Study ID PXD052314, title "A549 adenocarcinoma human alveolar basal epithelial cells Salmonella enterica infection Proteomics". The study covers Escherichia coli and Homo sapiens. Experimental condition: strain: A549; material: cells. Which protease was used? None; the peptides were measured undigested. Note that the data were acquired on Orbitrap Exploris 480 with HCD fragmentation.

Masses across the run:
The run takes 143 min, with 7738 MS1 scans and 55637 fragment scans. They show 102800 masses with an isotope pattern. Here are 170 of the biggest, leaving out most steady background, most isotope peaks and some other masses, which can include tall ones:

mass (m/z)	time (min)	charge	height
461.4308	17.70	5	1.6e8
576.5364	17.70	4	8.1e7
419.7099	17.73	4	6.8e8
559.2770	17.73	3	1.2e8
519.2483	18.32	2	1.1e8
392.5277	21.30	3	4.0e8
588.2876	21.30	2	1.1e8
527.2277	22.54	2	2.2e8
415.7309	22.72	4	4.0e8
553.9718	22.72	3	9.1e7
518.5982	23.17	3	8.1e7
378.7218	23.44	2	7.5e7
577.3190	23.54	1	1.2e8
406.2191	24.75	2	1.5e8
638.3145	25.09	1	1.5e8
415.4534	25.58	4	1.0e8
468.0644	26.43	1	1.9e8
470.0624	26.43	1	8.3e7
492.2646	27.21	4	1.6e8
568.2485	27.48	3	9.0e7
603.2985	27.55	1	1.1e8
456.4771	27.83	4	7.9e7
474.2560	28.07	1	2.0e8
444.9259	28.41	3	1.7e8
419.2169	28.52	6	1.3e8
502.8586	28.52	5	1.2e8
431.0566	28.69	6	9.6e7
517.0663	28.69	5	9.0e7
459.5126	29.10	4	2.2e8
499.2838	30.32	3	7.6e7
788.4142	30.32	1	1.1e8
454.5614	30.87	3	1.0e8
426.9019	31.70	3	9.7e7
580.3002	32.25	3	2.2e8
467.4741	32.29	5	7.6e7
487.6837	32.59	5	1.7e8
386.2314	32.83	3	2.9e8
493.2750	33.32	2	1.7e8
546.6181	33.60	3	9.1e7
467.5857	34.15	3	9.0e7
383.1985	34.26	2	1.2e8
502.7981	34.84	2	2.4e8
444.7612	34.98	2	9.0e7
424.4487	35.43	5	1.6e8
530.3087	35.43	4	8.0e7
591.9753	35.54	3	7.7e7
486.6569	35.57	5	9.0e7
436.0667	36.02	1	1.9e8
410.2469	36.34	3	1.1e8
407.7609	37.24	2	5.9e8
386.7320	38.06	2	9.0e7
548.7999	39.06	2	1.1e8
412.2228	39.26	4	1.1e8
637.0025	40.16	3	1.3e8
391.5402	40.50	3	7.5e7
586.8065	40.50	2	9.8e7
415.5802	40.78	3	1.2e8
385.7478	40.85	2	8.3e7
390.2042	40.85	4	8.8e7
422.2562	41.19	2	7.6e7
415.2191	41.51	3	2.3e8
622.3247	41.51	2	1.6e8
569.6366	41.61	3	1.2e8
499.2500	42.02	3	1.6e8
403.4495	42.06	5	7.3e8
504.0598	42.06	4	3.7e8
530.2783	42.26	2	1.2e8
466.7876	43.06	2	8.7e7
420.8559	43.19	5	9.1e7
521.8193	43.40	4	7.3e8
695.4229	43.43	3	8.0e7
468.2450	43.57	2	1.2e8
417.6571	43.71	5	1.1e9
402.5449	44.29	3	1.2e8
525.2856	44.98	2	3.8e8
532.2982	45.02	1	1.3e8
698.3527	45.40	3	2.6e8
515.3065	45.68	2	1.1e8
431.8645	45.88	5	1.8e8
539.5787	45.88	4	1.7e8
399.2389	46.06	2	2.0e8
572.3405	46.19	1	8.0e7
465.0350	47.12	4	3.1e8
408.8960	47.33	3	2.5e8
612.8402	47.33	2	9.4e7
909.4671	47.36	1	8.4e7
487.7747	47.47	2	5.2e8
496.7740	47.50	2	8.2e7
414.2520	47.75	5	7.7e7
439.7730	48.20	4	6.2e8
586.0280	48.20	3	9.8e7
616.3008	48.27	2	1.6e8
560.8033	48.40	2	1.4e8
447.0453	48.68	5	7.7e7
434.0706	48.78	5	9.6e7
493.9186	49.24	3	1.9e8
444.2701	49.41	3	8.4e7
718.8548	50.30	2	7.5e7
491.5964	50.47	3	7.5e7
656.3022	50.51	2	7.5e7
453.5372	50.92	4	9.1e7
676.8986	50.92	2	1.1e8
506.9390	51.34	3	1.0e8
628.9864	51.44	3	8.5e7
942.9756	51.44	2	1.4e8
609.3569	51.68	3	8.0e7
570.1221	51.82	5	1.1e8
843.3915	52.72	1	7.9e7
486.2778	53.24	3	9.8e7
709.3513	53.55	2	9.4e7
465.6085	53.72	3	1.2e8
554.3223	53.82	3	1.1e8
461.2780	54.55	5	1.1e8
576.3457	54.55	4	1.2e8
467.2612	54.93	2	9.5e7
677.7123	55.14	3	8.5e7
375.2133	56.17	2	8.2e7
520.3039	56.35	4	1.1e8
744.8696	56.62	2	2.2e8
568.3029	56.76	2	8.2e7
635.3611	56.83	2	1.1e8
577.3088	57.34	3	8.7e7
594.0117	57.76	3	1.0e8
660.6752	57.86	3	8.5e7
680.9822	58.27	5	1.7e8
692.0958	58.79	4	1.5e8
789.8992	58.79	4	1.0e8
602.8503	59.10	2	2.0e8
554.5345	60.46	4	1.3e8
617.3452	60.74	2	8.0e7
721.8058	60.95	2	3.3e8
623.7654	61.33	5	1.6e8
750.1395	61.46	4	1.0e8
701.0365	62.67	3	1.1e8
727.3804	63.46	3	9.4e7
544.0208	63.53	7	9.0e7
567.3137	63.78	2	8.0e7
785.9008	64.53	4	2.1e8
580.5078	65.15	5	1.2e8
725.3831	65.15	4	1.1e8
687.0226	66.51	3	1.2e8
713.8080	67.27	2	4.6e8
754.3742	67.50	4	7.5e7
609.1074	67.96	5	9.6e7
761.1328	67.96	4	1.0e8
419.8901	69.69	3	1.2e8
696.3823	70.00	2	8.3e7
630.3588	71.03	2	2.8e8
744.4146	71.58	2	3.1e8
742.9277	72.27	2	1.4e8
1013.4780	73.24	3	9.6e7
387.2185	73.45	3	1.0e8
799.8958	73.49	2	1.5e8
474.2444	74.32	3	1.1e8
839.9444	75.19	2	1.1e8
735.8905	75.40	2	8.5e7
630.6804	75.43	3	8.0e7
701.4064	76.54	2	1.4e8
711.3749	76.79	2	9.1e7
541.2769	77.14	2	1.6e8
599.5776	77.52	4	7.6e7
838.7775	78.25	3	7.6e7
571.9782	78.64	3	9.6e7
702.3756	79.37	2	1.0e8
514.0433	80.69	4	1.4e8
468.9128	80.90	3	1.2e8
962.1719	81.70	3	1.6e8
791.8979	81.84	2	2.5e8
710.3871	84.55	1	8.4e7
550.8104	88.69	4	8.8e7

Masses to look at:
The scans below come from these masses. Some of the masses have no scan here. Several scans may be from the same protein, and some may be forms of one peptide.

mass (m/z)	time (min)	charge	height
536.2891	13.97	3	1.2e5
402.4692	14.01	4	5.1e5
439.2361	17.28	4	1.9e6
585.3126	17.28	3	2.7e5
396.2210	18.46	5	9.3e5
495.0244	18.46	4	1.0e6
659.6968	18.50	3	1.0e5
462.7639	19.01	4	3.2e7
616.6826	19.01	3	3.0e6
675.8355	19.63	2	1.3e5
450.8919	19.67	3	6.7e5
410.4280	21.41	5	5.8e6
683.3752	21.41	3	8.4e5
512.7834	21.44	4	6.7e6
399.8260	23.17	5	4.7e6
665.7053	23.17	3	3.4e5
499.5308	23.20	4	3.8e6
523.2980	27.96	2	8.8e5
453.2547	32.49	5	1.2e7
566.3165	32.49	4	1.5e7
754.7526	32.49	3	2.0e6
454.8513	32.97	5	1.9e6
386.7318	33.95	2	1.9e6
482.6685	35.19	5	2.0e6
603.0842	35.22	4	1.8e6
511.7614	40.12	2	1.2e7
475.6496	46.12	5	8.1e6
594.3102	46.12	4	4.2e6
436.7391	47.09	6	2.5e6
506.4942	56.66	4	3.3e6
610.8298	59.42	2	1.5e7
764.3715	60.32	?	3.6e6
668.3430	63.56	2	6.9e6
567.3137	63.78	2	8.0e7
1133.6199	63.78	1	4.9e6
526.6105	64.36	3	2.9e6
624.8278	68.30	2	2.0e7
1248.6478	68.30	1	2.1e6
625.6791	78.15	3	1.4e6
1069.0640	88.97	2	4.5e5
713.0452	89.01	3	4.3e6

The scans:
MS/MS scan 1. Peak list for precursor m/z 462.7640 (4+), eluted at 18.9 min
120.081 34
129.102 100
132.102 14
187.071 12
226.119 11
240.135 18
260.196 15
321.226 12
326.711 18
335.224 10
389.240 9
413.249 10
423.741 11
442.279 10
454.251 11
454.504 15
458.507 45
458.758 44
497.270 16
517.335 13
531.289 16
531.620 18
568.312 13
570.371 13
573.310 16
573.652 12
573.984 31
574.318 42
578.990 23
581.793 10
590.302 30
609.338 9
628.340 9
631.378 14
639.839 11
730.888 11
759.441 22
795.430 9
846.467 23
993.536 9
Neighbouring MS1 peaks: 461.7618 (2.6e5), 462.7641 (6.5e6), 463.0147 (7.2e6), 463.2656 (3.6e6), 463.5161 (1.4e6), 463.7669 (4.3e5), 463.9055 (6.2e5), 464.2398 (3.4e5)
Explained peaks:
132.10: y1+ +L
260.20: y2+ +K
389.24: y3+ +E
517.34: y4+ +K
631.38: y5+ +N
759.44: y7+ +GA
846.47: y8+ +S
423.74: y8++
993.54: y9+ +F
497.27: y9++
590.30: y11++ +GE
639.84: y12++ +V
531.29: y15+++ +GQK
573.98: y16+++ +K
129.10: b2++ +KK
442.28: b4+ +GQ
570.37: b5+ +K
335.22: b6++ +V
609.34: b12++
581.79: y11-NH3++
326.71: b6-NH3++
458.51: prec-NH3++++
187.07: internal-GE
413.25: internal-GQKV
120.08: imm(F)
458.76: prec-NH3++++ isotope
531.62: y15+++ isotope
574.32: y16+++ isotope
Possible identities: {"KKGQKVGEFSGANKEKL": "99%"}
Source protein: Thioredoxin (TXN, P10599)

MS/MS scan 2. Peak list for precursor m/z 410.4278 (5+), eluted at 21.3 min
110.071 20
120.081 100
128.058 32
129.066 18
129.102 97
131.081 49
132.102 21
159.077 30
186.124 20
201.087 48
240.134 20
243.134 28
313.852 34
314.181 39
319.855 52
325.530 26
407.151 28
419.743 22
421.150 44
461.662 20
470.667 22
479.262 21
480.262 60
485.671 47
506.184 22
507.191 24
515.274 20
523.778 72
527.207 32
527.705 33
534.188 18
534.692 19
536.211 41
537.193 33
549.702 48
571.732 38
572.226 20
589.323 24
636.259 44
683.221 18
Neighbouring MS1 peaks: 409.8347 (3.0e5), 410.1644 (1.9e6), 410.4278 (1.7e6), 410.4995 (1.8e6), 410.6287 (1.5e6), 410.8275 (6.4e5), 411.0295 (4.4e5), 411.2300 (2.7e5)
Compared with scan 1, this peptide measures about 200.08 Da heavier. The peaks in common include that scan's b2++. Shifted by that mass, divided by the ion's charge: that scan's y3+ to 589.32 (y5+ here), y8++ to 523.78 (y10++ here).
Explained peaks:
589.32: y5+
480.26: y9++
523.78: y10++ +S
129.10: b2++ +KK
201.09: y2-H2O+
515.27: y10-NH3++
419.74: b8-NH3++
314.18: internal-KGQ
120.08: imm(F)
Possible identities: {"KKGQKVGEFSGANKEKLEA": "60%", "another sequence or form": "40%"}
Source protein: Thioredoxin (TXN, P10599), if the peptide is right

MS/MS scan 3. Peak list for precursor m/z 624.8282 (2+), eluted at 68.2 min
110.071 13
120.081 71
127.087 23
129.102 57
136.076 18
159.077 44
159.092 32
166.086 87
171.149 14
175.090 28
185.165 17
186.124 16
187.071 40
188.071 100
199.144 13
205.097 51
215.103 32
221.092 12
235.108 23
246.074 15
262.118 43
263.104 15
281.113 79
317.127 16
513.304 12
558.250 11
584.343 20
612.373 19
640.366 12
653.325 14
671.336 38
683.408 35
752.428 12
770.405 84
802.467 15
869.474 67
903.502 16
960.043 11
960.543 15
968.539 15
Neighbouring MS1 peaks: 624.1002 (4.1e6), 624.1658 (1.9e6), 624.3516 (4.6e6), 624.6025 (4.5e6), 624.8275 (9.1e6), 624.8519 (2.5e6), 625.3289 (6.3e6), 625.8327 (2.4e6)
Explained peaks:
166.09: y1+ +F
281.11: y2+ +D
187.07: b2+ +DA
558.25: b6+
671.34: b7+ +L
770.41: b8+ +V
869.47: b9+ +V
968.54: b10+ +V
263.10: y2-H2O+
802.47: y7-NH3+
653.33: b7-H2O+
159.08: a2+
171.15: internal-VV-CO
199.14: internal-VV
215.10: internal-VD
120.08: imm(F)
Possible identities: {"DAAGDKLVVVDF": "99%"}
Source protein: Thioredoxin (TXN, P10599)

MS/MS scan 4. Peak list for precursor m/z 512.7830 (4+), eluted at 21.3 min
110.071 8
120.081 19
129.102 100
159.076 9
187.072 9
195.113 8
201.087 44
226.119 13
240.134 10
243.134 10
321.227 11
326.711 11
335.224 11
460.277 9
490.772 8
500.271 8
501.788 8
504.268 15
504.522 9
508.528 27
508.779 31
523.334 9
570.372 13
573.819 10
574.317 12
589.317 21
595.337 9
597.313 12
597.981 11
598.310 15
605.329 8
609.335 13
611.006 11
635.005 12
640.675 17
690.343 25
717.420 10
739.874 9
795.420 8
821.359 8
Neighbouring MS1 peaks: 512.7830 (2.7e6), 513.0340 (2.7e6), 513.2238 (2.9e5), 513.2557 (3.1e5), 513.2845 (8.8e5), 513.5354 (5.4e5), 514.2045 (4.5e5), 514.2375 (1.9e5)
Against scan 1, the neutral mass is about 200.08 Da heavier. Recurring here: scan 1's b2++, b5+, b6++ and b12++. Moved by the same mass, divided by the ion's charge: scan 1's y2+ to 460.28 (y4+ here), y3+ to 589.32 (y5+ here), y4+ to 717.42 (y6+ here), y9++ to 597.31 (y11++ here), y11++ to 690.34 (y13++ here).
Explained peaks:
460.28: y4+
589.32: y5+ +E
717.42: y6+ +K
597.31: y11++
690.34: y13++ +GE
739.87: y14++ +V
597.98: y17+++ +GQK
640.68: y18+++ +K
129.10: b2++ +KK
570.37: b5+ +GQK
335.22: b6++ +V
501.79: b9++ +GEF
573.82: b11++ +SG
609.34: b12++ +A
201.09: y2-H2O+
795.42: y15-NH3++
326.71: b6-NH3++
508.53: prec-NH3++++
159.08: internal-GE-CO
187.07: internal-GE
243.13: internal-LE
500.27: internal-EKLE
120.08: imm(F)
508.78: prec-NH3++++ isotope
574.32: b11++ isotope
598.31: y17+++ isotope
Possible identities: {"KKGQKVGEFSGANKEKLEA": "99%"}
Source protein: Thioredoxin (TXN, P10599)

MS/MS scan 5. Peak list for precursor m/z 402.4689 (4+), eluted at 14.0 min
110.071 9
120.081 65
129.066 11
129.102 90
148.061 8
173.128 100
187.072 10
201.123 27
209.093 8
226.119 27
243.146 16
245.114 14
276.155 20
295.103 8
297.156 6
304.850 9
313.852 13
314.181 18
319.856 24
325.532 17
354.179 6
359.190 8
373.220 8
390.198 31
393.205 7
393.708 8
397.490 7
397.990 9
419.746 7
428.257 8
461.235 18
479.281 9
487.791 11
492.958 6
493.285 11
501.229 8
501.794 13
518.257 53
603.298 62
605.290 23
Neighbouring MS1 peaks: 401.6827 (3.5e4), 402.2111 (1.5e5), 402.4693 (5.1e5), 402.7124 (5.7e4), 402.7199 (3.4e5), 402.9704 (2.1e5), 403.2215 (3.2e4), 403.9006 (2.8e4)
Against scan 1, this peptide measures about 241.18 Da lighter. The peaks in common include that scan's b2++. Shifted by that mass: scan 1's y3+ to 148.06 (y1+ here), y4+ to 276.16 (y2+ here), y5+ to 390.20 (y3+ here), y7+ to 518.26 (y5+ here), y8+ to 605.29 (y6+ here).
Explained peaks:
148.06: y1+ +E
276.16: y2+ +K
390.20: y3+ +N
461.24: y4+ +A
518.26: y5+ +G
605.29: y6+ +S
129.10: b2++ +KK
428.26: b8++
501.79: b9++ +F
501.23: y5-NH3+
419.75: b8-NH3++
129.07: internal-GA
187.07: internal-GE
243.15: internal-NK
314.18: internal-KGQ
120.08: imm(F)
Possible identities: {"KKGQKVGEFSGANKE": "99%"}
Source protein: Thioredoxin (TXN, P10599)

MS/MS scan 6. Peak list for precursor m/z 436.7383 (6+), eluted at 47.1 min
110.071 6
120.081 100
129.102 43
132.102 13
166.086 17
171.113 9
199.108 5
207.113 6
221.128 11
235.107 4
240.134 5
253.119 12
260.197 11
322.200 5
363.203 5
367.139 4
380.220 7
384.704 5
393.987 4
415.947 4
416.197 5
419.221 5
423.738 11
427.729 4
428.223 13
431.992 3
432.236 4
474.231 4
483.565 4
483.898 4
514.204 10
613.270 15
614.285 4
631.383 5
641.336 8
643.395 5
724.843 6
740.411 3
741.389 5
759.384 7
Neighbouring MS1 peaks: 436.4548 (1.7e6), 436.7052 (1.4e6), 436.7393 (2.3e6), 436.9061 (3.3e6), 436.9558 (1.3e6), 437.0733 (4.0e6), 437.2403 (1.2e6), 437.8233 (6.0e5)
Relative to scan 1, this peptide measures about 767.36 Da heavier. Shared peaks include that scan's y1+, y2+, y5+ and y8++.
Explained peaks:
132.10: y1+ +L
260.20: y2+ +K
631.38: y5+ +NKE
380.22: y7++ +GA
423.74: y8++ +S
199.11: b2+ +PT
474.23: b4+ +FQ
171.11: a2+
207.11: internal-FS-CO
235.11: internal-FS
120.08: imm(F)
Possible identities: {"PTFQFFKKGQKVGEFSGANKEKL": "90%"}
Source protein: Thioredoxin (TXN, P10599)

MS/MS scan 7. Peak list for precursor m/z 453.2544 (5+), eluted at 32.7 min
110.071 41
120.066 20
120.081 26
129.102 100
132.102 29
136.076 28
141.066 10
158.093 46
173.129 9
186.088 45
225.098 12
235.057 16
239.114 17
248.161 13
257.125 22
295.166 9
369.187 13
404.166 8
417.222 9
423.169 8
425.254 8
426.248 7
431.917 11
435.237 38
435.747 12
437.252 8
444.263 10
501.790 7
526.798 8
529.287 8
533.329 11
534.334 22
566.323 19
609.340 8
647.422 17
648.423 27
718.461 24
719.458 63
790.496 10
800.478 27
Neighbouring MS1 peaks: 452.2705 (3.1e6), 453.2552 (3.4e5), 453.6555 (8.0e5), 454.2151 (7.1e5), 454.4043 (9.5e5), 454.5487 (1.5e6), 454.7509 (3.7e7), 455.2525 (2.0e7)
Relative to scan 4, the neutral mass is about 214.13 Da heavier. The peaks in common include that scan's b2++, b9++ and b12++.
Explained peaks:
132.10: y1+ +I
129.10: b2++ +KK
501.79: b9++
609.34: b12++ +SGA
425.25: b4-NH3+
120.08: imm(F)
Possible identities: {"KKGQKVGEFSGANKEKLEATI": "60%", "another sequence or form": "40%"}
Source protein: Thioredoxin (TXN, P10599), if the peptide is right

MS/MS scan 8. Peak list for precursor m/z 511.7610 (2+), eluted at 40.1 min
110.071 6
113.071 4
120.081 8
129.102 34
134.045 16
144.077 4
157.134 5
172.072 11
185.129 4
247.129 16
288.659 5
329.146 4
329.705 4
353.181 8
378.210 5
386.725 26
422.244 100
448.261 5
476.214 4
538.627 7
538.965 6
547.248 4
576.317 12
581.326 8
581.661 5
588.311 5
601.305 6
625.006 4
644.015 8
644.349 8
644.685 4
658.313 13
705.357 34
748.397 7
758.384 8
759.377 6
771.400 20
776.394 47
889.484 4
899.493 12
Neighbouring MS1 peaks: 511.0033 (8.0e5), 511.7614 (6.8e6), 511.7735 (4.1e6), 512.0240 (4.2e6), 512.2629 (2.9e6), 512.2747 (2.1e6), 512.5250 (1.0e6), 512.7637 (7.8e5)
Explained peaks:
134.05: y1+ +D
247.13: y2+ +L
448.26: b4+
576.32: b5+ +Q
288.66: b5++
705.36: b6+ +E
353.18: b6++
776.39: b7+ +A
889.48: b8+ +L
758.38: b7-H2O+
759.38: b7-NH3+
748.40: a7+
329.15: internal-QEA
476.21: internal-AFQE
120.08: imm(F)
Possible identities: {"KTAFQEALD": "99%"}
Source protein: Thioredoxin (TXN, P10599)

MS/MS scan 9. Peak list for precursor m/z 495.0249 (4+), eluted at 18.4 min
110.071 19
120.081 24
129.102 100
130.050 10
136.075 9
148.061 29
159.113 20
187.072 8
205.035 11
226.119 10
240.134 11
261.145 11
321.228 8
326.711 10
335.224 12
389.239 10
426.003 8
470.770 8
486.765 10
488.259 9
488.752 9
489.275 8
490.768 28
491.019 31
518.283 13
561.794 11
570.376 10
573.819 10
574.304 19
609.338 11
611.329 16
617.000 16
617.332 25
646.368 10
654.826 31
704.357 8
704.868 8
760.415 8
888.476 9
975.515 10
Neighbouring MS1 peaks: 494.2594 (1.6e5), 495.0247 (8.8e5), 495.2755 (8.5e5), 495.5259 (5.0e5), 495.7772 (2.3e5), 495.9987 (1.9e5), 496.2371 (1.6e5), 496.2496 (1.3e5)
Against scan 4, the neutral mass is about 71.03 Da lighter. Shared peaks include scan 4's b2++, b5+, b6++, b11++ and b12++. Shifted by that mass, divided by the ion's charge: that scan's y4+ to 389.24 (y3+ here), y5+ to 518.28 (y4+ here), y11++ to 561.79 (y10++ here), y13++ to 654.83 (y12++ here), y14++ to 704.36 (y13++ here).
Explained peaks:
148.06: y1+ +E
261.15: y2+ +L
389.24: y3+ +K
518.28: y4+ +E
646.37: y5+ +K
760.42: y6+ +N
888.48: y8+ +GA
975.52: y9+ +S
488.26: y9++
561.79: y10++ +F
654.83: y12++ +GE
704.36: y13++ +V
574.30: y16+++ +GQK
617.00: y17+++ +K
129.10: b2++ +KK
570.38: b5+ +GQK
335.22: b6++ +V
573.82: b11++
609.34: b12++ +A
130.05: y1-H2O+
326.71: b6-NH3++
490.77: prec-NH3++++
187.07: internal-GE
120.08: imm(F)
491.02: prec-NH3++++ isotope
617.33: y17+++ isotope
Possible identities: {"KKGQKVGEFSGANKEKLE": "99%"}
Source protein: Thioredoxin (TXN, P10599)

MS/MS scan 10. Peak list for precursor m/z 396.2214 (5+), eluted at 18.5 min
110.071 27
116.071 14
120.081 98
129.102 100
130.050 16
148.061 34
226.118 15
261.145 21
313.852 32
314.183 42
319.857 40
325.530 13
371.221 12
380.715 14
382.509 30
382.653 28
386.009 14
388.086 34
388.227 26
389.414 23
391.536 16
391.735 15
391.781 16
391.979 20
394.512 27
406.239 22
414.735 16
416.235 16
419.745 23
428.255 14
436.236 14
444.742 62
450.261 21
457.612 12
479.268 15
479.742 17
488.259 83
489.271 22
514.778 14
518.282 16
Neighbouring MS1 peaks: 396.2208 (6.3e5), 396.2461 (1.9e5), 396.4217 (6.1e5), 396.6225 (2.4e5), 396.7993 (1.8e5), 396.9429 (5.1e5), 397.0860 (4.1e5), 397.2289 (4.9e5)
Same neutral mass as scan 9, in a different charge state and at about the same time. The peaks in common include that scan's b2++, y1+, y2+, y4+ and y9++.
Explained peaks:
148.06: y1+ +E
261.15: y2+ +L
518.28: y4+ +EK
380.72: y6++ +NK
416.24: y7++ +A
444.74: y8++ +G
488.26: y9++ +S
129.10: b2++ +KK
428.26: b8++
130.05: y1-H2O+
479.74: y9-NH3++
419.75: b8-NH3++
314.18: internal-KGQ
120.08: imm(F)
Possible identities: {"KKGQKVGEFSGANKEKLE": "99%"}
Source protein: Thioredoxin (TXN, P10599)

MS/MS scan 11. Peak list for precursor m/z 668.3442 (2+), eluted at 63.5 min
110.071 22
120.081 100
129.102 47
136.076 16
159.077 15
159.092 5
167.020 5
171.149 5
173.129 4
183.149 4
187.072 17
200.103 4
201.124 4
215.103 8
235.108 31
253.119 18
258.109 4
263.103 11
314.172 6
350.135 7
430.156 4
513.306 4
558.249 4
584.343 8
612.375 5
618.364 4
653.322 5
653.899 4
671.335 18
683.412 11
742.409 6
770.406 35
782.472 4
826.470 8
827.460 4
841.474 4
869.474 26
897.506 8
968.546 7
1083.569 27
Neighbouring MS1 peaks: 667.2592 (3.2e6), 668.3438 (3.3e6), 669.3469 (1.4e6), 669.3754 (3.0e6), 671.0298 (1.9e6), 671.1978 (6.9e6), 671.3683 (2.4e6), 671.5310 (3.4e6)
Relative to scan 3, the neutral mass is about 87.03 Da heavier. Recurring here: that scan's b2+, b6+, b7+, b8+, b9+ and b10+. Shifted by that mass: scan 3's y1+ to 253.12 (y2+ here).
Explained peaks:
253.12: y2+ +FS
187.07: b2+ +DA
258.11: b3+ +A
430.16: b5+ +GD
558.25: b6+ +K
671.34: b7+ +L
770.41: b8+ +V
869.47: b9+ +V
968.55: b10+ +V
1083.57: b11+ +D
235.11: y2-H2O+
350.14: y3-H2O+
653.32: b7-H2O+
159.08: a2+
742.41: a8+
841.47: a9+
200.10: internal-AAG
215.10: internal-VD
263.10: internal-DF
314.17: internal-VVD
120.08: imm(F)
Possible identities: {"DAAGDKLVVVDFS": "99%"}
Source protein: Thioredoxin (TXN, P10599)

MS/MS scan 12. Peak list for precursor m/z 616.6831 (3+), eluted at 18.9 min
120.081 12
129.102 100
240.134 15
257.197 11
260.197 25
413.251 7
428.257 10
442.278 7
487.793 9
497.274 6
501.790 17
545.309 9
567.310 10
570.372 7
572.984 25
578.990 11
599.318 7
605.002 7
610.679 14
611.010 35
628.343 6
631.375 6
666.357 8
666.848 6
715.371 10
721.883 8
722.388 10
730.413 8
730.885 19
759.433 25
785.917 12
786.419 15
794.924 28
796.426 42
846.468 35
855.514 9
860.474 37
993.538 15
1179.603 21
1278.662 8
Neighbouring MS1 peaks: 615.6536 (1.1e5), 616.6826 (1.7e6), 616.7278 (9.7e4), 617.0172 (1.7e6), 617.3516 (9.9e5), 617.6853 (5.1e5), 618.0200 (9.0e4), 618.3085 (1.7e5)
The same neutral mass as scan 1, at another charge and at about the same time. Recurring here: that scan's b4+, b5+, y2+, y5+, y7+, y8+, y9+ and y9++.
Explained peaks:
260.20: y2+ +KL
631.38: y5+ +NKE
759.43: y7+ +GA
846.47: y8+ +S
993.54: y9+ +F
497.27: y9++
1179.60: y11+ +GE
1278.66: y12+ +V
796.43: y15++ +GQK
860.47: y16++ +K
257.20: b2+ +KK
129.10: b2++
442.28: b4+ +GQ
570.37: b5+ +K
855.51: b8+ +VGE
428.26: b8++
501.79: b9++ +F
545.31: b10++ +S
666.36: b13++ +GAN
730.41: b14++ +K
794.92: b15++ +E
721.88: b14-NH3++
785.92: b15-H2O++
786.42: b15-NH3++
610.68: prec-H2O+++
611.01: prec-NH3+++
413.25: internal-GQKV
120.08: imm(F)
722.39: b14-NH3++ isotope
Possible identities: {"KKGQKVGEFSGANKEKL": "99%"}
Source protein: Thioredoxin (TXN, P10599)

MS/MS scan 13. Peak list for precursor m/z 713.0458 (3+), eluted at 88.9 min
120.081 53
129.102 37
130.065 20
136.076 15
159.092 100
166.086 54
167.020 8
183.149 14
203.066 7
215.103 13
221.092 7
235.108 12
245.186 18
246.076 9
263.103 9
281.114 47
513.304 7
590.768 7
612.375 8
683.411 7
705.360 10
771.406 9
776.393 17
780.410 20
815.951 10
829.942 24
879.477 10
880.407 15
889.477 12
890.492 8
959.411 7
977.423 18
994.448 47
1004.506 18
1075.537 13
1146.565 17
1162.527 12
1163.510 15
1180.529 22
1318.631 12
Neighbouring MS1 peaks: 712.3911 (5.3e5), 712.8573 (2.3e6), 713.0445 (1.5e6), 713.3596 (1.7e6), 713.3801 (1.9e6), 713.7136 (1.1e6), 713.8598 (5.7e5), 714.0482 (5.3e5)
Relative to scan 3, the neutral mass is about 888.47 Da heavier. Recurring here: scan 3's y1+ and y2+. Shifted by that mass: that scan's b2+ to 1075.54 (b10+ here).
Explained peaks:
166.09: y1+ +F
281.11: y2+ +D
705.36: b6+
776.39: b7+ +A
889.48: b8+ +L
1004.51: b9+ +D
1075.54: b10+ +A
1318.63: b13+ +AGD
780.41: b15++ +KL
829.94: b16++ +V
879.48: b17++ +V
263.10: y2-H2O+
771.41: b15-H2O++
215.10: internal-VD
120.08: imm(F)
Possible identities: {"KTAFQEALDAAGDKLVVVDF": "99%"}
Source protein: Thioredoxin (TXN, P10599)

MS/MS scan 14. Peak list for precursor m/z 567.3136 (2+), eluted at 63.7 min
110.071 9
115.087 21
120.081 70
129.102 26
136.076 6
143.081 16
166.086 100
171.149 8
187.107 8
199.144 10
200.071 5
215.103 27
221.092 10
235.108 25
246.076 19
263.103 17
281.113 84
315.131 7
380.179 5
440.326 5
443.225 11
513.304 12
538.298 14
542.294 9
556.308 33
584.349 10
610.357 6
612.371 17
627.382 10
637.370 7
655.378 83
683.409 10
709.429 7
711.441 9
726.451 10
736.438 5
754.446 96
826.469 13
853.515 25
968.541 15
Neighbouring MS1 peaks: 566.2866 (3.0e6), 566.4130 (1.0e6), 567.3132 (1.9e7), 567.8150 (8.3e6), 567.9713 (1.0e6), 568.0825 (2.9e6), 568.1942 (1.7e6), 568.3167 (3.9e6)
Relative to scan 3, this peptide measures about 115.03 Da lighter. Recurring here: scan 3's y1+ and y2+. Shifted by that mass: scan 3's b6+ to 443.23 (b5+ here), b7+ to 556.31 (b6+ here), b8+ to 655.38 (b7+ here), b9+ to 754.45 (b8+ here), b10+ to 853.52 (b9+ here).
Explained peaks:
166.09: y1+ +F
281.11: y2+ +D
380.18: y3+ +V
143.08: b2+ +AA
315.13: b4+ +GD
443.23: b5+ +K
556.31: b6+ +L
655.38: b7+ +V
754.45: b8+ +V
853.52: b9+ +V
968.54: b10+ +D
263.10: y2-H2O+
538.30: b6-H2O+
637.37: b7-H2O+
736.44: b8-H2O+
115.09: a2+
627.38: a7+
726.45: a8+
171.15: internal-VV-CO
187.11: internal-VD-CO
199.14: internal-VV
215.10: internal-VD
440.33: internal-KLVV
120.08: imm(F)
Possible identities: {"AAGDKLVVVDF": "99%"}
Source protein: Thioredoxin (TXN, P10599)

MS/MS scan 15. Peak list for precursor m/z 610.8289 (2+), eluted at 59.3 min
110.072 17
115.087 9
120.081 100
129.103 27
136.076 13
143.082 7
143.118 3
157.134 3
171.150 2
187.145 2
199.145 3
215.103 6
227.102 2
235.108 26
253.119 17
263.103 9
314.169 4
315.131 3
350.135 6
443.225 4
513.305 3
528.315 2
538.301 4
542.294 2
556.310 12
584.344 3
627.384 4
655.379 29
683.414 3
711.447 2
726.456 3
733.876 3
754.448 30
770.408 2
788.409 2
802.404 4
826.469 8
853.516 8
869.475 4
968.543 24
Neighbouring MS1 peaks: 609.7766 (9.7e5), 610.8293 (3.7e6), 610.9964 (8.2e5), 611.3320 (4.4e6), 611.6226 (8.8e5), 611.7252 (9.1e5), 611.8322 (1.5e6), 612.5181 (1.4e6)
Against scan 14, this peptide measures about 87.03 Da heavier. Shared peaks include scan 14's b2+, b4+, b5+, b6+, b7+, b8+, b9+ and b10+. Shifted by that mass: that scan's y1+ to 253.12 (y2+ here).
Explained peaks:
253.12: y2+ +FS
143.08: b2+ +AA
315.13: b4+ +GD
443.23: b5+ +K
556.31: b6+ +L
655.38: b7+ +V
754.45: b8+ +V
853.52: b9+ +V
968.54: b10+ +D
235.11: y2-H2O+
350.14: y3-H2O+
538.30: b6-H2O+
115.09: a2+
528.32: a6+
627.38: a7+
726.46: a8+
171.15: internal-VV-CO
199.15: internal-VV
215.10: internal-VD
263.10: internal-DF
314.17: internal-VVD
120.08: imm(F)
Possible identities: {"AAGDKLVVVDFS": "99%"}
Source protein: Thioredoxin (TXN, P10599)

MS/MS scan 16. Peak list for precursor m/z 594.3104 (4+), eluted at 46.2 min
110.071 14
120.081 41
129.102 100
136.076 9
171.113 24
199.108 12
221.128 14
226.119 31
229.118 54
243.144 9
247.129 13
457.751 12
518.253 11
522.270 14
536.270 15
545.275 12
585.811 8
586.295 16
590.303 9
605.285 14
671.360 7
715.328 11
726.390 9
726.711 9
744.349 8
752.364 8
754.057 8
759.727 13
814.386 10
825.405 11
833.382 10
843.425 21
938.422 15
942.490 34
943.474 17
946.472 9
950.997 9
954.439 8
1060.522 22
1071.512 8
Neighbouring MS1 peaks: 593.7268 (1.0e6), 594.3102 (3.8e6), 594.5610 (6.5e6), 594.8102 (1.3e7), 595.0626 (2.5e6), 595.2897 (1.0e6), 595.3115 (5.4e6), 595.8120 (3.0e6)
Explained peaks:
518.25: y5+
605.29: y6+ +S
752.36: y7+ +F
938.42: y9+ +GE
951.00: y17++
759.73: y20+++ +TFQ
199.11: b2+ +PT
942.49: y17-NH3++
171.11: a2+
120.08: imm(F)
Possible identities: {"PTFQFFKKGQKVGEFSGANKE": "90%"}
Source protein: Thioredoxin (TXN, P10599)

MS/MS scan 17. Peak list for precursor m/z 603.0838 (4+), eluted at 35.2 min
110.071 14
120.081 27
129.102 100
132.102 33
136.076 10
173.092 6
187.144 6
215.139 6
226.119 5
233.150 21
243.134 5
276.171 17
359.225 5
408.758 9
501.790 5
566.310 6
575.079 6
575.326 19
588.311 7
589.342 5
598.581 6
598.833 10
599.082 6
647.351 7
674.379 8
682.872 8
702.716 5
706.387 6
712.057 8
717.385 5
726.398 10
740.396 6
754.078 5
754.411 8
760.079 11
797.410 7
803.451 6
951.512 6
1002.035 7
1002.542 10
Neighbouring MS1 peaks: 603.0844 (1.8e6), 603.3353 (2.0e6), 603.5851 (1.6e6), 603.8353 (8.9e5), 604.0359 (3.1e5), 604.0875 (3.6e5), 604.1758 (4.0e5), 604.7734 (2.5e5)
Explained peaks:
132.10: y1+ +I
233.15: y2+ +T
803.45: y7+
797.41: y15++
712.06: y20+++
276.17: b2+ +FK
589.34: b5+ +KGQ
359.23: b6++ +K
408.76: b7++ +V
501.79: b9++ +GE
575.33: b10++ +F
647.35: b12++ +SG
682.87: b13++ +A
702.72: b19+++
726.40: b20+++ +A
760.08: b21+++ +T
215.14: y2-H2O+
598.58: prec-H2O++++
598.83: prec-NH3++++
173.09: internal-AT
243.13: internal-LE
120.08: imm(F)
599.08: prec-NH3++++ isotope
Possible identities: {"FKKGQKVGEFSGANKEKLEATI": "99%"}
Source protein: Thioredoxin (TXN, P10599)

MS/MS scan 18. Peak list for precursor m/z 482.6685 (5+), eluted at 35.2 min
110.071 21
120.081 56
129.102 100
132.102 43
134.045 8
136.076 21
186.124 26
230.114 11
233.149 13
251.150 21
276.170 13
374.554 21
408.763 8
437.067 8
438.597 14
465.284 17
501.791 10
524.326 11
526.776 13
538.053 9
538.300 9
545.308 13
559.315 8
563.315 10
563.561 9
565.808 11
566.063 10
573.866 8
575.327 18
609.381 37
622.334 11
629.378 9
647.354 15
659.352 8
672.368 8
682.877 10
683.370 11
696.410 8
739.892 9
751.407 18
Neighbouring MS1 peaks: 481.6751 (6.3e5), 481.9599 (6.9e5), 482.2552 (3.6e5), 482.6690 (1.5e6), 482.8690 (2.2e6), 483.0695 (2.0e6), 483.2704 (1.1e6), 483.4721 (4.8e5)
Same neutral mass as scan 17, at another charge and at about the same time. Recurring here: that scan's b2+, b7++, b9++, b10++, b12++, b13++, y1+ and y2+.
Explained peaks:
132.10: y1+ +I
233.15: y2+ +T
276.17: b2+ +FK
408.76: b7++
501.79: b9++ +GE
575.33: b10++ +F
647.35: b12++ +SG
682.88: b13++ +A
739.89: b14++ +N
622.33: y12-NH3++
120.08: imm(F)
Possible identities: {"FKKGQKVGEFSGANKEKLEATI": "90%"}
Source protein: Thioredoxin (TXN, P10599)

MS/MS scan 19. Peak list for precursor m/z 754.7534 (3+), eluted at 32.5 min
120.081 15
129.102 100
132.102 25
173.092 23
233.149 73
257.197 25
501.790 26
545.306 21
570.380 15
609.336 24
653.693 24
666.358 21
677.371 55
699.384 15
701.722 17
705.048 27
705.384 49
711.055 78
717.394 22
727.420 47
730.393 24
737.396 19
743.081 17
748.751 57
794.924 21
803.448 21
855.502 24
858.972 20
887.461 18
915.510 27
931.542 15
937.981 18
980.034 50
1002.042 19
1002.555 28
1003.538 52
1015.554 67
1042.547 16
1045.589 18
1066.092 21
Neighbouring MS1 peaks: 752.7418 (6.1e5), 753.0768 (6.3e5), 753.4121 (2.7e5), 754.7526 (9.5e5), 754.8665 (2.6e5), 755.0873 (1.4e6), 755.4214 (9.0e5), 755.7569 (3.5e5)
Compared with scan 17, this peptide measures about 147.07 Da lighter. Recurring here: scan 17's y1+, y2+ and y7+. Moved by the same mass, divided by the ion's charge: that scan's b10++ to 501.79 (b9++ here), b13++ to 609.34 (b12++ here).
Explained peaks:
132.10: y1+ +I
233.15: y2+ +T
803.45: y7+
931.54: y8+ +K
1045.59: y9+ +N
1003.54: y19++
257.20: b2+ +KK
129.10: b2++
855.50: b8+
501.79: b9++ +F
545.31: b10++ +S
609.34: b12++ +GA
666.36: b13++ +N
794.92: b15++ +KE
858.97: b16++ +K
915.51: b17++ +L
980.03: b18++ +E
1015.55: b19++ +A
748.75: prec-H2O+++
173.09: internal-AT
120.08: imm(F)
Possible identities: {"KKGQKVGEFSGANKEKLEATI": "99%"}
Source protein: Thioredoxin (TXN, P10599)

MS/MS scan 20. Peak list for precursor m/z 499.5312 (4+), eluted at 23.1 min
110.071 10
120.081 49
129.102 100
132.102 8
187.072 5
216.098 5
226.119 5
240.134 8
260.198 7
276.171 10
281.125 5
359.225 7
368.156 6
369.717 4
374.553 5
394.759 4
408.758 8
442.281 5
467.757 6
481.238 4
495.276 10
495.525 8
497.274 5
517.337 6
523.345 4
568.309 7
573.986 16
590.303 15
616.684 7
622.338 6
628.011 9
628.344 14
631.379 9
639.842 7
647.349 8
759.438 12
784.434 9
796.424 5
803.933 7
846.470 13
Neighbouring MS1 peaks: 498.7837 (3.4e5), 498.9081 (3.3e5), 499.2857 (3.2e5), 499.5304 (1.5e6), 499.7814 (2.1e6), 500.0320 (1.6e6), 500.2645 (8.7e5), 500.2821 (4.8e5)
Relative to scan 12, this peptide measures about 147.07 Da heavier. The peaks in common include scan 12's y2+, y5+, y7+, y8+, y9++ and y15++. Shifted by that mass, divided by the ion's charge: that scan's b14++ to 803.93 (b15++ here).
Explained peaks:
132.10: y1+ +L
260.20: y2+ +K
517.34: y4+ +KE
631.38: y5+ +N
759.44: y7+ +GA
846.47: y8+ +S
497.27: y9++ +F
590.30: y11++ +GE
639.84: y12++ +V
796.42: y15++ +GQK
573.99: y16+++ +K
616.68: y17+++ +K
276.17: b2+ +FK
359.23: b6++
408.76: b7++ +V
647.35: b12++
803.93: b15++ +ANK
495.28: prec-NH3++++
187.07: internal-GE
216.10: internal-SGA
442.28: internal-KKGQ
120.08: imm(F)
495.53: prec-NH3++++ isotope
Possible identities: {"FKKGQKVGEFSGANKEKL": "99%"}
Source protein: Thioredoxin (TXN, P10599)

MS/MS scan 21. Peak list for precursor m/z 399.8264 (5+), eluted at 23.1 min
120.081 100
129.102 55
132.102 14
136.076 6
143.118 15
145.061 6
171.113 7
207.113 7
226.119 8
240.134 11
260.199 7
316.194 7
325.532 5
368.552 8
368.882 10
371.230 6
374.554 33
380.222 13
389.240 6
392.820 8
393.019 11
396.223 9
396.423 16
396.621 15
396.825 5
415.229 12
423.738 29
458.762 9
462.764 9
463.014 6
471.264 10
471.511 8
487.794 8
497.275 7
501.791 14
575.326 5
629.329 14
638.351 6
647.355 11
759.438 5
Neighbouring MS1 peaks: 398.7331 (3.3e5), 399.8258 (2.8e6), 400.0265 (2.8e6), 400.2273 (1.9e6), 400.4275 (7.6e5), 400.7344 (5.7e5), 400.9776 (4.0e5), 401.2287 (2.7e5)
Same neutral mass as scan 20, at another charge and at about the same time. The peaks in common include that scan's b12++, y1+, y2+, y7+ and y9++.
Explained peaks:
132.10: y1+ +L
260.20: y2+ +K
389.24: y3+ +E
316.19: y5++ +NK
759.44: y7+ +GA
380.22: y7++
423.74: y8++ +S
497.28: y9++ +F
501.79: b9++
575.33: b10++ +F
647.36: b12++ +SG
371.23: y3-H2O+
415.23: y8-NH3++
638.35: b12-H2O++
396.22: prec-H2O^5
396.42: prec-NH3^5
145.06: internal-SG
120.08: imm(F)
396.62: prec-NH3^5 isotope
396.83: prec-NH3^5 2nd isotope
Possible identities: {"FKKGQKVGEFSGANKEKL": "90%"}
Source protein: Thioredoxin (TXN, P10599)

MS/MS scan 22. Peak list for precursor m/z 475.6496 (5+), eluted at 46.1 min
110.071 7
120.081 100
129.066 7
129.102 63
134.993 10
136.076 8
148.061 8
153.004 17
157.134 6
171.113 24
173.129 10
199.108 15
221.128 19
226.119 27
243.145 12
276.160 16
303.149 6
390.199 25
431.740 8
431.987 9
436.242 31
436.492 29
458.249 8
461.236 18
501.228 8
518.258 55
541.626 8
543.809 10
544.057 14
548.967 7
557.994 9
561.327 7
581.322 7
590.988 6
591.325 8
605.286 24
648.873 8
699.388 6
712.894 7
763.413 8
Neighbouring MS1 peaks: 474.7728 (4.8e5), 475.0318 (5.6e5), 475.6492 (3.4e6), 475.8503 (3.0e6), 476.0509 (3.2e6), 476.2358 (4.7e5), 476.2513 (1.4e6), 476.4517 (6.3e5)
The same neutral mass as scan 16, at another charge and at about the same time. The peaks in common include scan 16's b2+, y5+ and y6+.
Explained peaks:
148.06: y1+ +E
390.20: y3+ +NK
461.24: y4+ +A
518.26: y5+ +G
605.29: y6+ +S
303.15: y6++
199.11: b2+ +PT
541.63: b14+++
501.23: y5-NH3+
171.11: a2+
129.07: internal-GA
243.15: internal-NK
120.08: imm(F)
Possible identities: {"PTFQFFKKGQKVGEFSGANKE": "90%"}
Source protein: Thioredoxin (TXN, P10599)

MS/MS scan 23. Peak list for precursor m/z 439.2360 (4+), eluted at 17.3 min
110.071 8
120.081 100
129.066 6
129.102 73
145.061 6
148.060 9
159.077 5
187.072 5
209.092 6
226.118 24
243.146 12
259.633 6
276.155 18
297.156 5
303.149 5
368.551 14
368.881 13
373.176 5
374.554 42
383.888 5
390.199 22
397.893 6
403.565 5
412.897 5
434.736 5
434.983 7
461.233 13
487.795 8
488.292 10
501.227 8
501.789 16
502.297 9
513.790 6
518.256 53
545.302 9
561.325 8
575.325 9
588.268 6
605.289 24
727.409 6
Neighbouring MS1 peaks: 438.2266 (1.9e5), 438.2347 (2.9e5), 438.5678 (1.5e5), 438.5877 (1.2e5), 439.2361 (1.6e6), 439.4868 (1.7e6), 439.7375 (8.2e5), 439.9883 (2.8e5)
Relative to scan 5, the neutral mass is about 147.07 Da heavier. Shared peaks include that scan's y1+, y2+, y3+, y4+, y5+ and y6+. Shifted by that mass, divided by the ion's charge: that scan's b8++ to 501.79 (b9++ here), b9++ to 575.33 (b10++ here).
Explained peaks:
148.06: y1+ +E
276.16: y2+ +K
390.20: y3+ +N
461.23: y4+ +A
518.26: y5+ +G
259.63: y5++
605.29: y6+ +S
303.15: y6++
501.79: b9++
575.33: b10++ +F
383.89: b10+++
412.90: b11+++ +S
373.18: y3-NH3+
501.23: y5-NH3+
588.27: y6-NH3+
434.74: prec-H2O++++
434.98: prec-NH3++++
129.07: internal-GA
145.06: internal-SG
159.08: internal-GE-CO
187.07: internal-GE
243.15: internal-NK
120.08: imm(F)
Possible identities: {"FKKGQKVGEFSGANKE": "90%"}
Source protein: Thioredoxin (TXN, P10599)

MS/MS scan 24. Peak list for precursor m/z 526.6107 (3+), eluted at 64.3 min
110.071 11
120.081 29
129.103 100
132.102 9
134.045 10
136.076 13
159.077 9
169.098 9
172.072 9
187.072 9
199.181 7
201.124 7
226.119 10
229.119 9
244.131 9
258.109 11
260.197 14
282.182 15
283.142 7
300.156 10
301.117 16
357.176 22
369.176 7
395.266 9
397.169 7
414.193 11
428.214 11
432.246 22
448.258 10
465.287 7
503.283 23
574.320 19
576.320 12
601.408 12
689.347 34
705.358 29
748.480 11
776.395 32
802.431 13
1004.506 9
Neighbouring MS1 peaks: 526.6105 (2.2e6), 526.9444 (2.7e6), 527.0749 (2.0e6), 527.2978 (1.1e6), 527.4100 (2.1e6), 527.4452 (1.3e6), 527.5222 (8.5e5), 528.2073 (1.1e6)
Compared with scan 8, this peptide measures about 555.30 Da heavier. Shared peaks include that scan's b4+, b5+, b6+ and b7+. Shifted by that mass: scan 8's y1+ to 689.35 (y7+ here), y2+ to 802.43 (y8+ here).
Explained peaks:
132.10: y1+ +L
260.20: y2+ +K
432.25: y4+ +GD
503.28: y5+ +A
574.32: y6+ +A
689.35: y7+ +D
802.43: y8+ +L
448.26: b4+
576.32: b5+ +Q
705.36: b6+ +E
776.40: b7+ +A
1004.51: b9+ +LD
159.08: internal-DA-CO
187.07: internal-DA
201.12: internal-LD-CO
229.12: internal-LD
244.13: internal-DK
258.11: internal-QE
300.16: internal-ALD
120.08: imm(F)
Possible identities: {"KTAFQEALDAAGDKL": "99%"}
Source protein: Thioredoxin (TXN, P10599)

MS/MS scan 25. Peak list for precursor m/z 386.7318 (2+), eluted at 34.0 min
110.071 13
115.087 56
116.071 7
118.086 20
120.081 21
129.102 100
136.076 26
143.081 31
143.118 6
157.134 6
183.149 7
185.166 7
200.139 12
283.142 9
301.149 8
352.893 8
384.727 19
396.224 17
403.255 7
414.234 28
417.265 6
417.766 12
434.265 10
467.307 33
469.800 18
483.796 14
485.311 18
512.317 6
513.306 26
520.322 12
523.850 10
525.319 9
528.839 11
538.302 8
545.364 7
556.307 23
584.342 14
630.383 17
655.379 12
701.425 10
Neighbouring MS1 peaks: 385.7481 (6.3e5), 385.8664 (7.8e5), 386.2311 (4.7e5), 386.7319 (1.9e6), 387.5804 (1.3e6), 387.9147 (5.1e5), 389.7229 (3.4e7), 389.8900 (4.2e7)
Against scan 14, this peptide measures about 361.16 Da lighter. The peaks in common include that scan's b2+, b6+ and b7+.
Explained peaks:
118.09: y1+ +V
630.38: y6+
701.43: y7+ +A
143.08: b2+ +AA
556.31: b6+
655.38: b7+ +V
538.30: b6-H2O+
115.09: a2+
301.15: internal-GDK
414.23: internal-GDKL
Possible identities: {"AAGDKLVV": "98%"}
Source protein: Thioredoxin (TXN, P10599)

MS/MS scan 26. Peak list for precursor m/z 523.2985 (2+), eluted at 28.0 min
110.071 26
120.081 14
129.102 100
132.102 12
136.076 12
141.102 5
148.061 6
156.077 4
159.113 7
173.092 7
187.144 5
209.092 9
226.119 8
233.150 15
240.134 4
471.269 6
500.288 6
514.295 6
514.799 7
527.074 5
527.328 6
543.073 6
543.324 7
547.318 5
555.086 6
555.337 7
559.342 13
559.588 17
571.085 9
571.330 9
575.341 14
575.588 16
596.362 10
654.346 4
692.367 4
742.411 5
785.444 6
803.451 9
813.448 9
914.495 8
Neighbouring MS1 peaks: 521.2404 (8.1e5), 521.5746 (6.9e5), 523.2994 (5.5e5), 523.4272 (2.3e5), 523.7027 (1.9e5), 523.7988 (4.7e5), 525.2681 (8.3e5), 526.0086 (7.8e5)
Against scan 19, this peptide measures about 1216.66 Da lighter. Recurring here: scan 19's y1+, y2+ and y7+.
Explained peaks:
132.10: y1+ +I
233.15: y2+ +T
803.45: y7+
500.29: b4+
742.41: b6+ +LE
813.45: b7+ +A
914.50: b8+ +T
785.44: y7-H2O+
226.12: b2-NH3+
514.30: prec-H2O++
514.80: prec-H2O++ isotope
Possible identities: {"NKEKLEATI": "99%"}
Source protein: Thioredoxin (TXN, P10599)

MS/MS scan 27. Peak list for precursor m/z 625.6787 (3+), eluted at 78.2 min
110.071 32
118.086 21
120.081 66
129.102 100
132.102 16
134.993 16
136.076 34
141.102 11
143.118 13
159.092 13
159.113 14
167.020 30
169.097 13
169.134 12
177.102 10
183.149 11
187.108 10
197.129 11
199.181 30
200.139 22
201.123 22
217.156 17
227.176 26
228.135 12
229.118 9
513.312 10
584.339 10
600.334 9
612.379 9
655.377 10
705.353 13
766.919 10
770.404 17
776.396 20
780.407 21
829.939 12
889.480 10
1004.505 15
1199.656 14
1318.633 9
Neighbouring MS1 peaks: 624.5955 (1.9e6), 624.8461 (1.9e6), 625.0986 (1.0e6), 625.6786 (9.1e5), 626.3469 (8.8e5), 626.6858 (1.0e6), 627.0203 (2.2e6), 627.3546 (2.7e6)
Compared with scan 13, this peptide measures about 262.10 Da lighter. The peaks in common include that scan's b6+, b7+, b8+, b9+, b13+, b15++ and b16++.
Explained peaks:
118.09: y1+ +V
217.16: y2+ +V
705.35: b6+
776.40: b7+ +A
889.48: b8+ +L
1004.51: b9+ +D
1318.63: b13+
780.41: b15++ +KL
829.94: b16++ +V
120.08: imm(F)
Possible identities: {"KTAFQEALDAAGDKLVVV": "90%"}
Source protein: Thioredoxin (TXN, P10599)

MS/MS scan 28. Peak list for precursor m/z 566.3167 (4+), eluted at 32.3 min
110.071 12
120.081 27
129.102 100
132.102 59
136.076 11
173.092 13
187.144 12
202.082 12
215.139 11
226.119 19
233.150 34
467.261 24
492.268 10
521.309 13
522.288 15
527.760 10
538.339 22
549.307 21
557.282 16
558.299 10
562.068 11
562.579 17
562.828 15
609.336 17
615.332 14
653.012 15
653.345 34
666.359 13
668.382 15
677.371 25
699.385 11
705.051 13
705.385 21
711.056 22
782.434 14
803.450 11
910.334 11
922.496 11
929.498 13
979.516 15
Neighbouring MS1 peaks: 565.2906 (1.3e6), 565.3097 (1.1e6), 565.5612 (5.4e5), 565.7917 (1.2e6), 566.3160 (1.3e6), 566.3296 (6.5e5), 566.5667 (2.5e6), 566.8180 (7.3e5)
The same neutral mass as scan 19, in a different charge state and at about the same time. The peaks in common include scan 19's b2++, b12++, b13++, y1+, y2+ and y7+.
Explained peaks:
132.10: y1+ +I
233.15: y2+ +T
803.45: y7+
129.10: b2++ +KK
609.34: b12++
666.36: b13++ +N
677.37: b19+++
711.06: b20+++ +T
215.14: y2-H2O+
173.09: internal-AT
120.08: imm(F)
Possible identities: {"KKGQKVGEFSGANKEKLEATI": "90%"}
Source protein: Thioredoxin (TXN, P10599)

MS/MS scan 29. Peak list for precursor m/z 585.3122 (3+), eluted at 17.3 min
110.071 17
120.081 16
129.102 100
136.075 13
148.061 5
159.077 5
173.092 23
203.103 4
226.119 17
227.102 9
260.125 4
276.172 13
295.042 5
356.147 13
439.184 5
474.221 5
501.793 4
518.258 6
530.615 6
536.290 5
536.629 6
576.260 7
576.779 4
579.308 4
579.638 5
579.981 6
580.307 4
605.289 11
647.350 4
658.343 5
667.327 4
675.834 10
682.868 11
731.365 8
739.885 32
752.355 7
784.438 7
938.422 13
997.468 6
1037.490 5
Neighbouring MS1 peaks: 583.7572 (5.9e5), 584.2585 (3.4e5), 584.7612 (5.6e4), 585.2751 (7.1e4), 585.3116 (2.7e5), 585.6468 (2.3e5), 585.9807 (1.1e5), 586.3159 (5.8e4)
The same neutral mass as scan 23, in a different charge state and at about the same time. The peaks in common include scan 23's b9++, y1+, y5+ and y6+.
Explained peaks:
148.06: y1+ +E
518.26: y5+
605.29: y6+ +S
752.36: y7+ +F
938.42: y9+ +GE
1037.49: y10+ +V
675.83: y13++ +GQK
536.29: y15+++ +KK
276.17: b2+ +FK
501.79: b9++
647.35: b12++ +FSG
682.87: b13++ +A
739.89: b14++ +N
667.33: y13-NH3++
579.31: prec-H2O+++
579.64: prec-NH3+++
120.08: imm(F)
536.63: y15+++ isotope
Possible identities: {"FKKGQKVGEFSGANKE": "99%"}
Source protein: Thioredoxin (TXN, P10599)

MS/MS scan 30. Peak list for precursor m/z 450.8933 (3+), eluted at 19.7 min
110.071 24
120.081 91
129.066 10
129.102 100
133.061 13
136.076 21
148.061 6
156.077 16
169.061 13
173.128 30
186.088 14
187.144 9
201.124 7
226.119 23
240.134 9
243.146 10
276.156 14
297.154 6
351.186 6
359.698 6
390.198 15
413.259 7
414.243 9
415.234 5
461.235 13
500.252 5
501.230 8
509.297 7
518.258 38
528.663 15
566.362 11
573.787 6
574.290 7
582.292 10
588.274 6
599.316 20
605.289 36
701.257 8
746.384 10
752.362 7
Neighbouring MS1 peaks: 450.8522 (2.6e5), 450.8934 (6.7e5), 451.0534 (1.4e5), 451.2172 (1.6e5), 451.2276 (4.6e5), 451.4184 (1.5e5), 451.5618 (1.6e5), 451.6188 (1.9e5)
Compared with scan 5, this peptide measures about 256.19 Da lighter. The peaks in common include that scan's y1+, y2+, y3+, y4+, y5+ and y6+.
Explained peaks:
148.06: y1+ +E
276.16: y2+ +K
390.20: y3+ +N
461.24: y4+ +A
518.26: y5+ +G
605.29: y6+ +S
752.36: y7+ +F
186.09: b2+ +GQ
599.32: b6+
746.38: b7+ +F
500.25: y5-H2O+
501.23: y5-NH3+
574.29: y11-H2O++
169.06: b2-NH3+
297.15: b3-NH3+
582.29: b6-NH3+
129.07: internal-GA
243.15: internal-NK
120.08: imm(F)
Possible identities: {"GQKVGEFSGANKE": "99%"}
Source protein: Thioredoxin (TXN, P10599)

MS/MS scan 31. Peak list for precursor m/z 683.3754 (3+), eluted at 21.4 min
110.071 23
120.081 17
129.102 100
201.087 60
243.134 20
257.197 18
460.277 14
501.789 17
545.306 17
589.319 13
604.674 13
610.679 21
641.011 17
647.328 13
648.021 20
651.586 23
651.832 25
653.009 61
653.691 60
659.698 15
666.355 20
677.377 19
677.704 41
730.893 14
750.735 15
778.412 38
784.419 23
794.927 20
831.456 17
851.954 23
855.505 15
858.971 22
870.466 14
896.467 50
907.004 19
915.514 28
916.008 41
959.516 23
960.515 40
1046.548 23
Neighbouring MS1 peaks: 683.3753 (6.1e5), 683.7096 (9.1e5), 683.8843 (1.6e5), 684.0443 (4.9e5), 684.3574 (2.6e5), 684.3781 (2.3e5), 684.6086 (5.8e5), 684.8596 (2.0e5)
Same neutral mass as scan 4, at another charge and at about the same time. Recurring here: that scan's b2++, b9++, y4+ and y5+.
Explained peaks:
460.28: y4+
589.32: y5+ +E
831.46: y7+ +NK
959.52: y9+ +GA
1046.55: y10+ +S
896.47: y17++
960.52: y18++ +K
257.20: b2+ +KK
129.10: b2++
855.51: b8+
501.79: b9++ +F
545.31: b10++ +S
666.36: b13++ +GAN
794.93: b15++ +KE
858.97: b16++ +K
915.51: b17++ +L
201.09: y2-H2O+
907.00: b17-NH3++
677.38: prec-H2O+++
677.70: prec-NH3+++
243.13: internal-LE
120.08: imm(F)
916.01: b17++ isotope
Possible identities: {"KKGQKVGEFSGANKEKLEA": "99%"}
Source protein: Thioredoxin (TXN, P10599)

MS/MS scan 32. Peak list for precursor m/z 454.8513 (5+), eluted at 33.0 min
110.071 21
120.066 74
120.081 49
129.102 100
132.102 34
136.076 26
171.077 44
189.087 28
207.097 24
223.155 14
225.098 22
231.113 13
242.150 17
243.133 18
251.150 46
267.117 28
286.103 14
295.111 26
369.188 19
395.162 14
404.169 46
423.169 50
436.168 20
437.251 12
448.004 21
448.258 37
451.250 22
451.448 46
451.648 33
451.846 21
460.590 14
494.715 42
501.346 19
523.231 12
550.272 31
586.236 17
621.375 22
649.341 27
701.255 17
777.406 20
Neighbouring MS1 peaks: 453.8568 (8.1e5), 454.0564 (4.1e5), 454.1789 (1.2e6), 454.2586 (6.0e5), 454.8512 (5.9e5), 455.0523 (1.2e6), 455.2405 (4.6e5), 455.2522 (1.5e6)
Explained peaks:
132.10: y1+ +L
451.25: prec-H2O^5
451.45: prec-NH3^5
120.08: imm(F)
451.65: prec-NH3^5 isotope
451.85: prec-NH3^5 2nd isotope
Possible identities: {"QFFKKGQKVGEFSGANKEKL": "60%", "another sequence or form": "40%"}
Source protein: Thioredoxin (TXN, P10599), if the peptide is right

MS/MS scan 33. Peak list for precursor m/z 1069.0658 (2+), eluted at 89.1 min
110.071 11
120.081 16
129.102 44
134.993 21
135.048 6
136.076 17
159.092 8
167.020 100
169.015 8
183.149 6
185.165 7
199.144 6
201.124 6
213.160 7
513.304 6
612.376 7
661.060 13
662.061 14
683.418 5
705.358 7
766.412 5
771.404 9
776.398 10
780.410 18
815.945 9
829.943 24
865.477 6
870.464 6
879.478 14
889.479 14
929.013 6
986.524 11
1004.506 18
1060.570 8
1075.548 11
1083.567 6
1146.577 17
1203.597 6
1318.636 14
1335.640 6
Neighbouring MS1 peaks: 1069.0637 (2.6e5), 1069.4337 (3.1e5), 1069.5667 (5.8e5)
Same neutral mass as scan 13, at another charge and at about the same time. Recurring here: scan 13's b7+, b8+, b9+, b10+, b13+, b15++, b16++ and b17++.
Explained peaks:
705.36: b6+
776.40: b7+ +A
889.48: b8+ +L
1004.51: b9+ +D
1075.55: b10+ +A
1146.58: b11+ +A
1203.60: b12+ +G
1318.64: b13+ +D
780.41: b15++ +KL
829.94: b16++ +V
879.48: b17++ +V
929.01: b18++ +V
986.52: b19++ +D
771.40: b15-H2O++
870.46: b17-H2O++
120.08: imm(F)
Possible identities: {"KTAFQEALDAAGDKLVVVDF": "99%"}
Source protein: Thioredoxin (TXN, P10599)

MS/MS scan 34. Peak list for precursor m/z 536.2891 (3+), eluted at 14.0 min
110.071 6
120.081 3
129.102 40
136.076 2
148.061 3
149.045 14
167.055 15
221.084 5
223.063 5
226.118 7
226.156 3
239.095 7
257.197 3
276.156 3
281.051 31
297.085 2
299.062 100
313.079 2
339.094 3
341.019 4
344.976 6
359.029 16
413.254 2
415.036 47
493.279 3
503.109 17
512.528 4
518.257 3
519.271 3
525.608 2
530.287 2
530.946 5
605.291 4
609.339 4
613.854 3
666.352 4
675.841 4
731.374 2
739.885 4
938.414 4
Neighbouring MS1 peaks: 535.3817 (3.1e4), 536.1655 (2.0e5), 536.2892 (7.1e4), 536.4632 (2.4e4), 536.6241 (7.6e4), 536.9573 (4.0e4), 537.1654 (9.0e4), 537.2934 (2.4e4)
The same neutral mass as scan 5, in a different charge state and at about the same time. Recurring here: that scan's b2++, y1+, y2+, y5+ and y6+.
Explained peaks:
148.06: y1+ +E
276.16: y2+ +K
518.26: y5+ +GAN
605.29: y6+ +S
938.41: y9+ +GEF
675.84: y13++
739.89: y14++ +K
257.20: b2+ +KK
129.10: b2++
609.34: b12++
666.35: b13++ +N
731.37: y14-NH3++
493.28: b9-NH3++
530.29: prec-H2O+++
413.25: internal-GQKV
120.08: imm(F)
Possible identities: {"KKGQKVGEFSGANKE": "99%"}
Source protein: Thioredoxin (TXN, P10599)

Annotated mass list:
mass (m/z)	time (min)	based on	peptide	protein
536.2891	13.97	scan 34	KKGQKVGEFSGANKE	TXN
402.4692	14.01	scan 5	KKGQKVGEFSGANKE	TXN
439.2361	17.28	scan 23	FKKGQKVGEFSGANKE	TXN
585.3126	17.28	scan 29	FKKGQKVGEFSGANKE	TXN
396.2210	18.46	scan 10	KKGQKVGEFSGANKEKLE	TXN
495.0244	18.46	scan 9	KKGQKVGEFSGANKEKLE	TXN
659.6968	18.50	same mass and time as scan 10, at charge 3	KKGQKVGEFSGANKEKLE	TXN
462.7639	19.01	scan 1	KKGQKVGEFSGANKEKL	TXN
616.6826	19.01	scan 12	KKGQKVGEFSGANKEKL	TXN
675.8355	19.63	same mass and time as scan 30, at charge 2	GQKVGEFSGANKE	TXN
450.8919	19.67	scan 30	GQKVGEFSGANKE	TXN
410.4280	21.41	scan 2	KKGQKVGEFSGANKEKLEA (uncertain)	TXN, if the peptide is right
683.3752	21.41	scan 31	KKGQKVGEFSGANKEKLEA	TXN
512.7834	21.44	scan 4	KKGQKVGEFSGANKEKLEA	TXN
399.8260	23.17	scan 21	FKKGQKVGEFSGANKEKL	TXN
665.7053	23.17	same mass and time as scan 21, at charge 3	FKKGQKVGEFSGANKEKL	TXN
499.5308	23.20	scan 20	FKKGQKVGEFSGANKEKL	TXN
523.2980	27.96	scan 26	NKEKLEATI	TXN
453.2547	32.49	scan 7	KKGQKVGEFSGANKEKLEATI (uncertain)	TXN, if the peptide is right
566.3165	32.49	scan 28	KKGQKVGEFSGANKEKLEATI	TXN
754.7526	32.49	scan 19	KKGQKVGEFSGANKEKLEATI	TXN
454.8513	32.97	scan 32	QFFKKGQKVGEFSGANKEKL (uncertain)	TXN, if the peptide is right
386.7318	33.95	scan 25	AAGDKLVV	TXN
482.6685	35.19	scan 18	FKKGQKVGEFSGANKEKLEATI	TXN
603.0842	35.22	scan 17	FKKGQKVGEFSGANKEKLEATI	TXN
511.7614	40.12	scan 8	KTAFQEALD	TXN
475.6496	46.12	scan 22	PTFQFFKKGQKVGEFSGANKE	TXN
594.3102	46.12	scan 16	PTFQFFKKGQKVGEFSGANKE	TXN
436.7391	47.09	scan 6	PTFQFFKKGQKVGEFSGANKEKL	TXN
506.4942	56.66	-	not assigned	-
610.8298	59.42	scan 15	AAGDKLVVVDFS	TXN
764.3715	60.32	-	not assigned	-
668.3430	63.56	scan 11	DAAGDKLVVVDFS	TXN
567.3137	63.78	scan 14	AAGDKLVVVDF	TXN
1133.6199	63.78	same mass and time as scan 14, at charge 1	AAGDKLVVVDF	TXN
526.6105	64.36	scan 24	KTAFQEALDAAGDKL	TXN
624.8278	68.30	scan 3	DAAGDKLVVVDF	TXN
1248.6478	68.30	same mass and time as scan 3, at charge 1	DAAGDKLVVVDF	TXN
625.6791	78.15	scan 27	KTAFQEALDAAGDKLVVV	TXN
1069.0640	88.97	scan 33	KTAFQEALDAAGDKLVVVDF	TXN
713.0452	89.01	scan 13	KTAFQEALDAAGDKLVVVDF	TXN

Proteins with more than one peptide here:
- Scans 1, 3, 4, 5, 6, 8, 9, 10, 11, 12, 13, 14, 15, 16, 17, 18, 19, 20, 21, 22, 23, 24, 25, 26, 27, 28, 29, 30, 31, 33 and 34: 21 peptides of Thioredoxin (TXN, P10599). These scans cover residues 8-28 and 75-101 of its 105 residues. Scans 2, 7 and 32 may belong here too.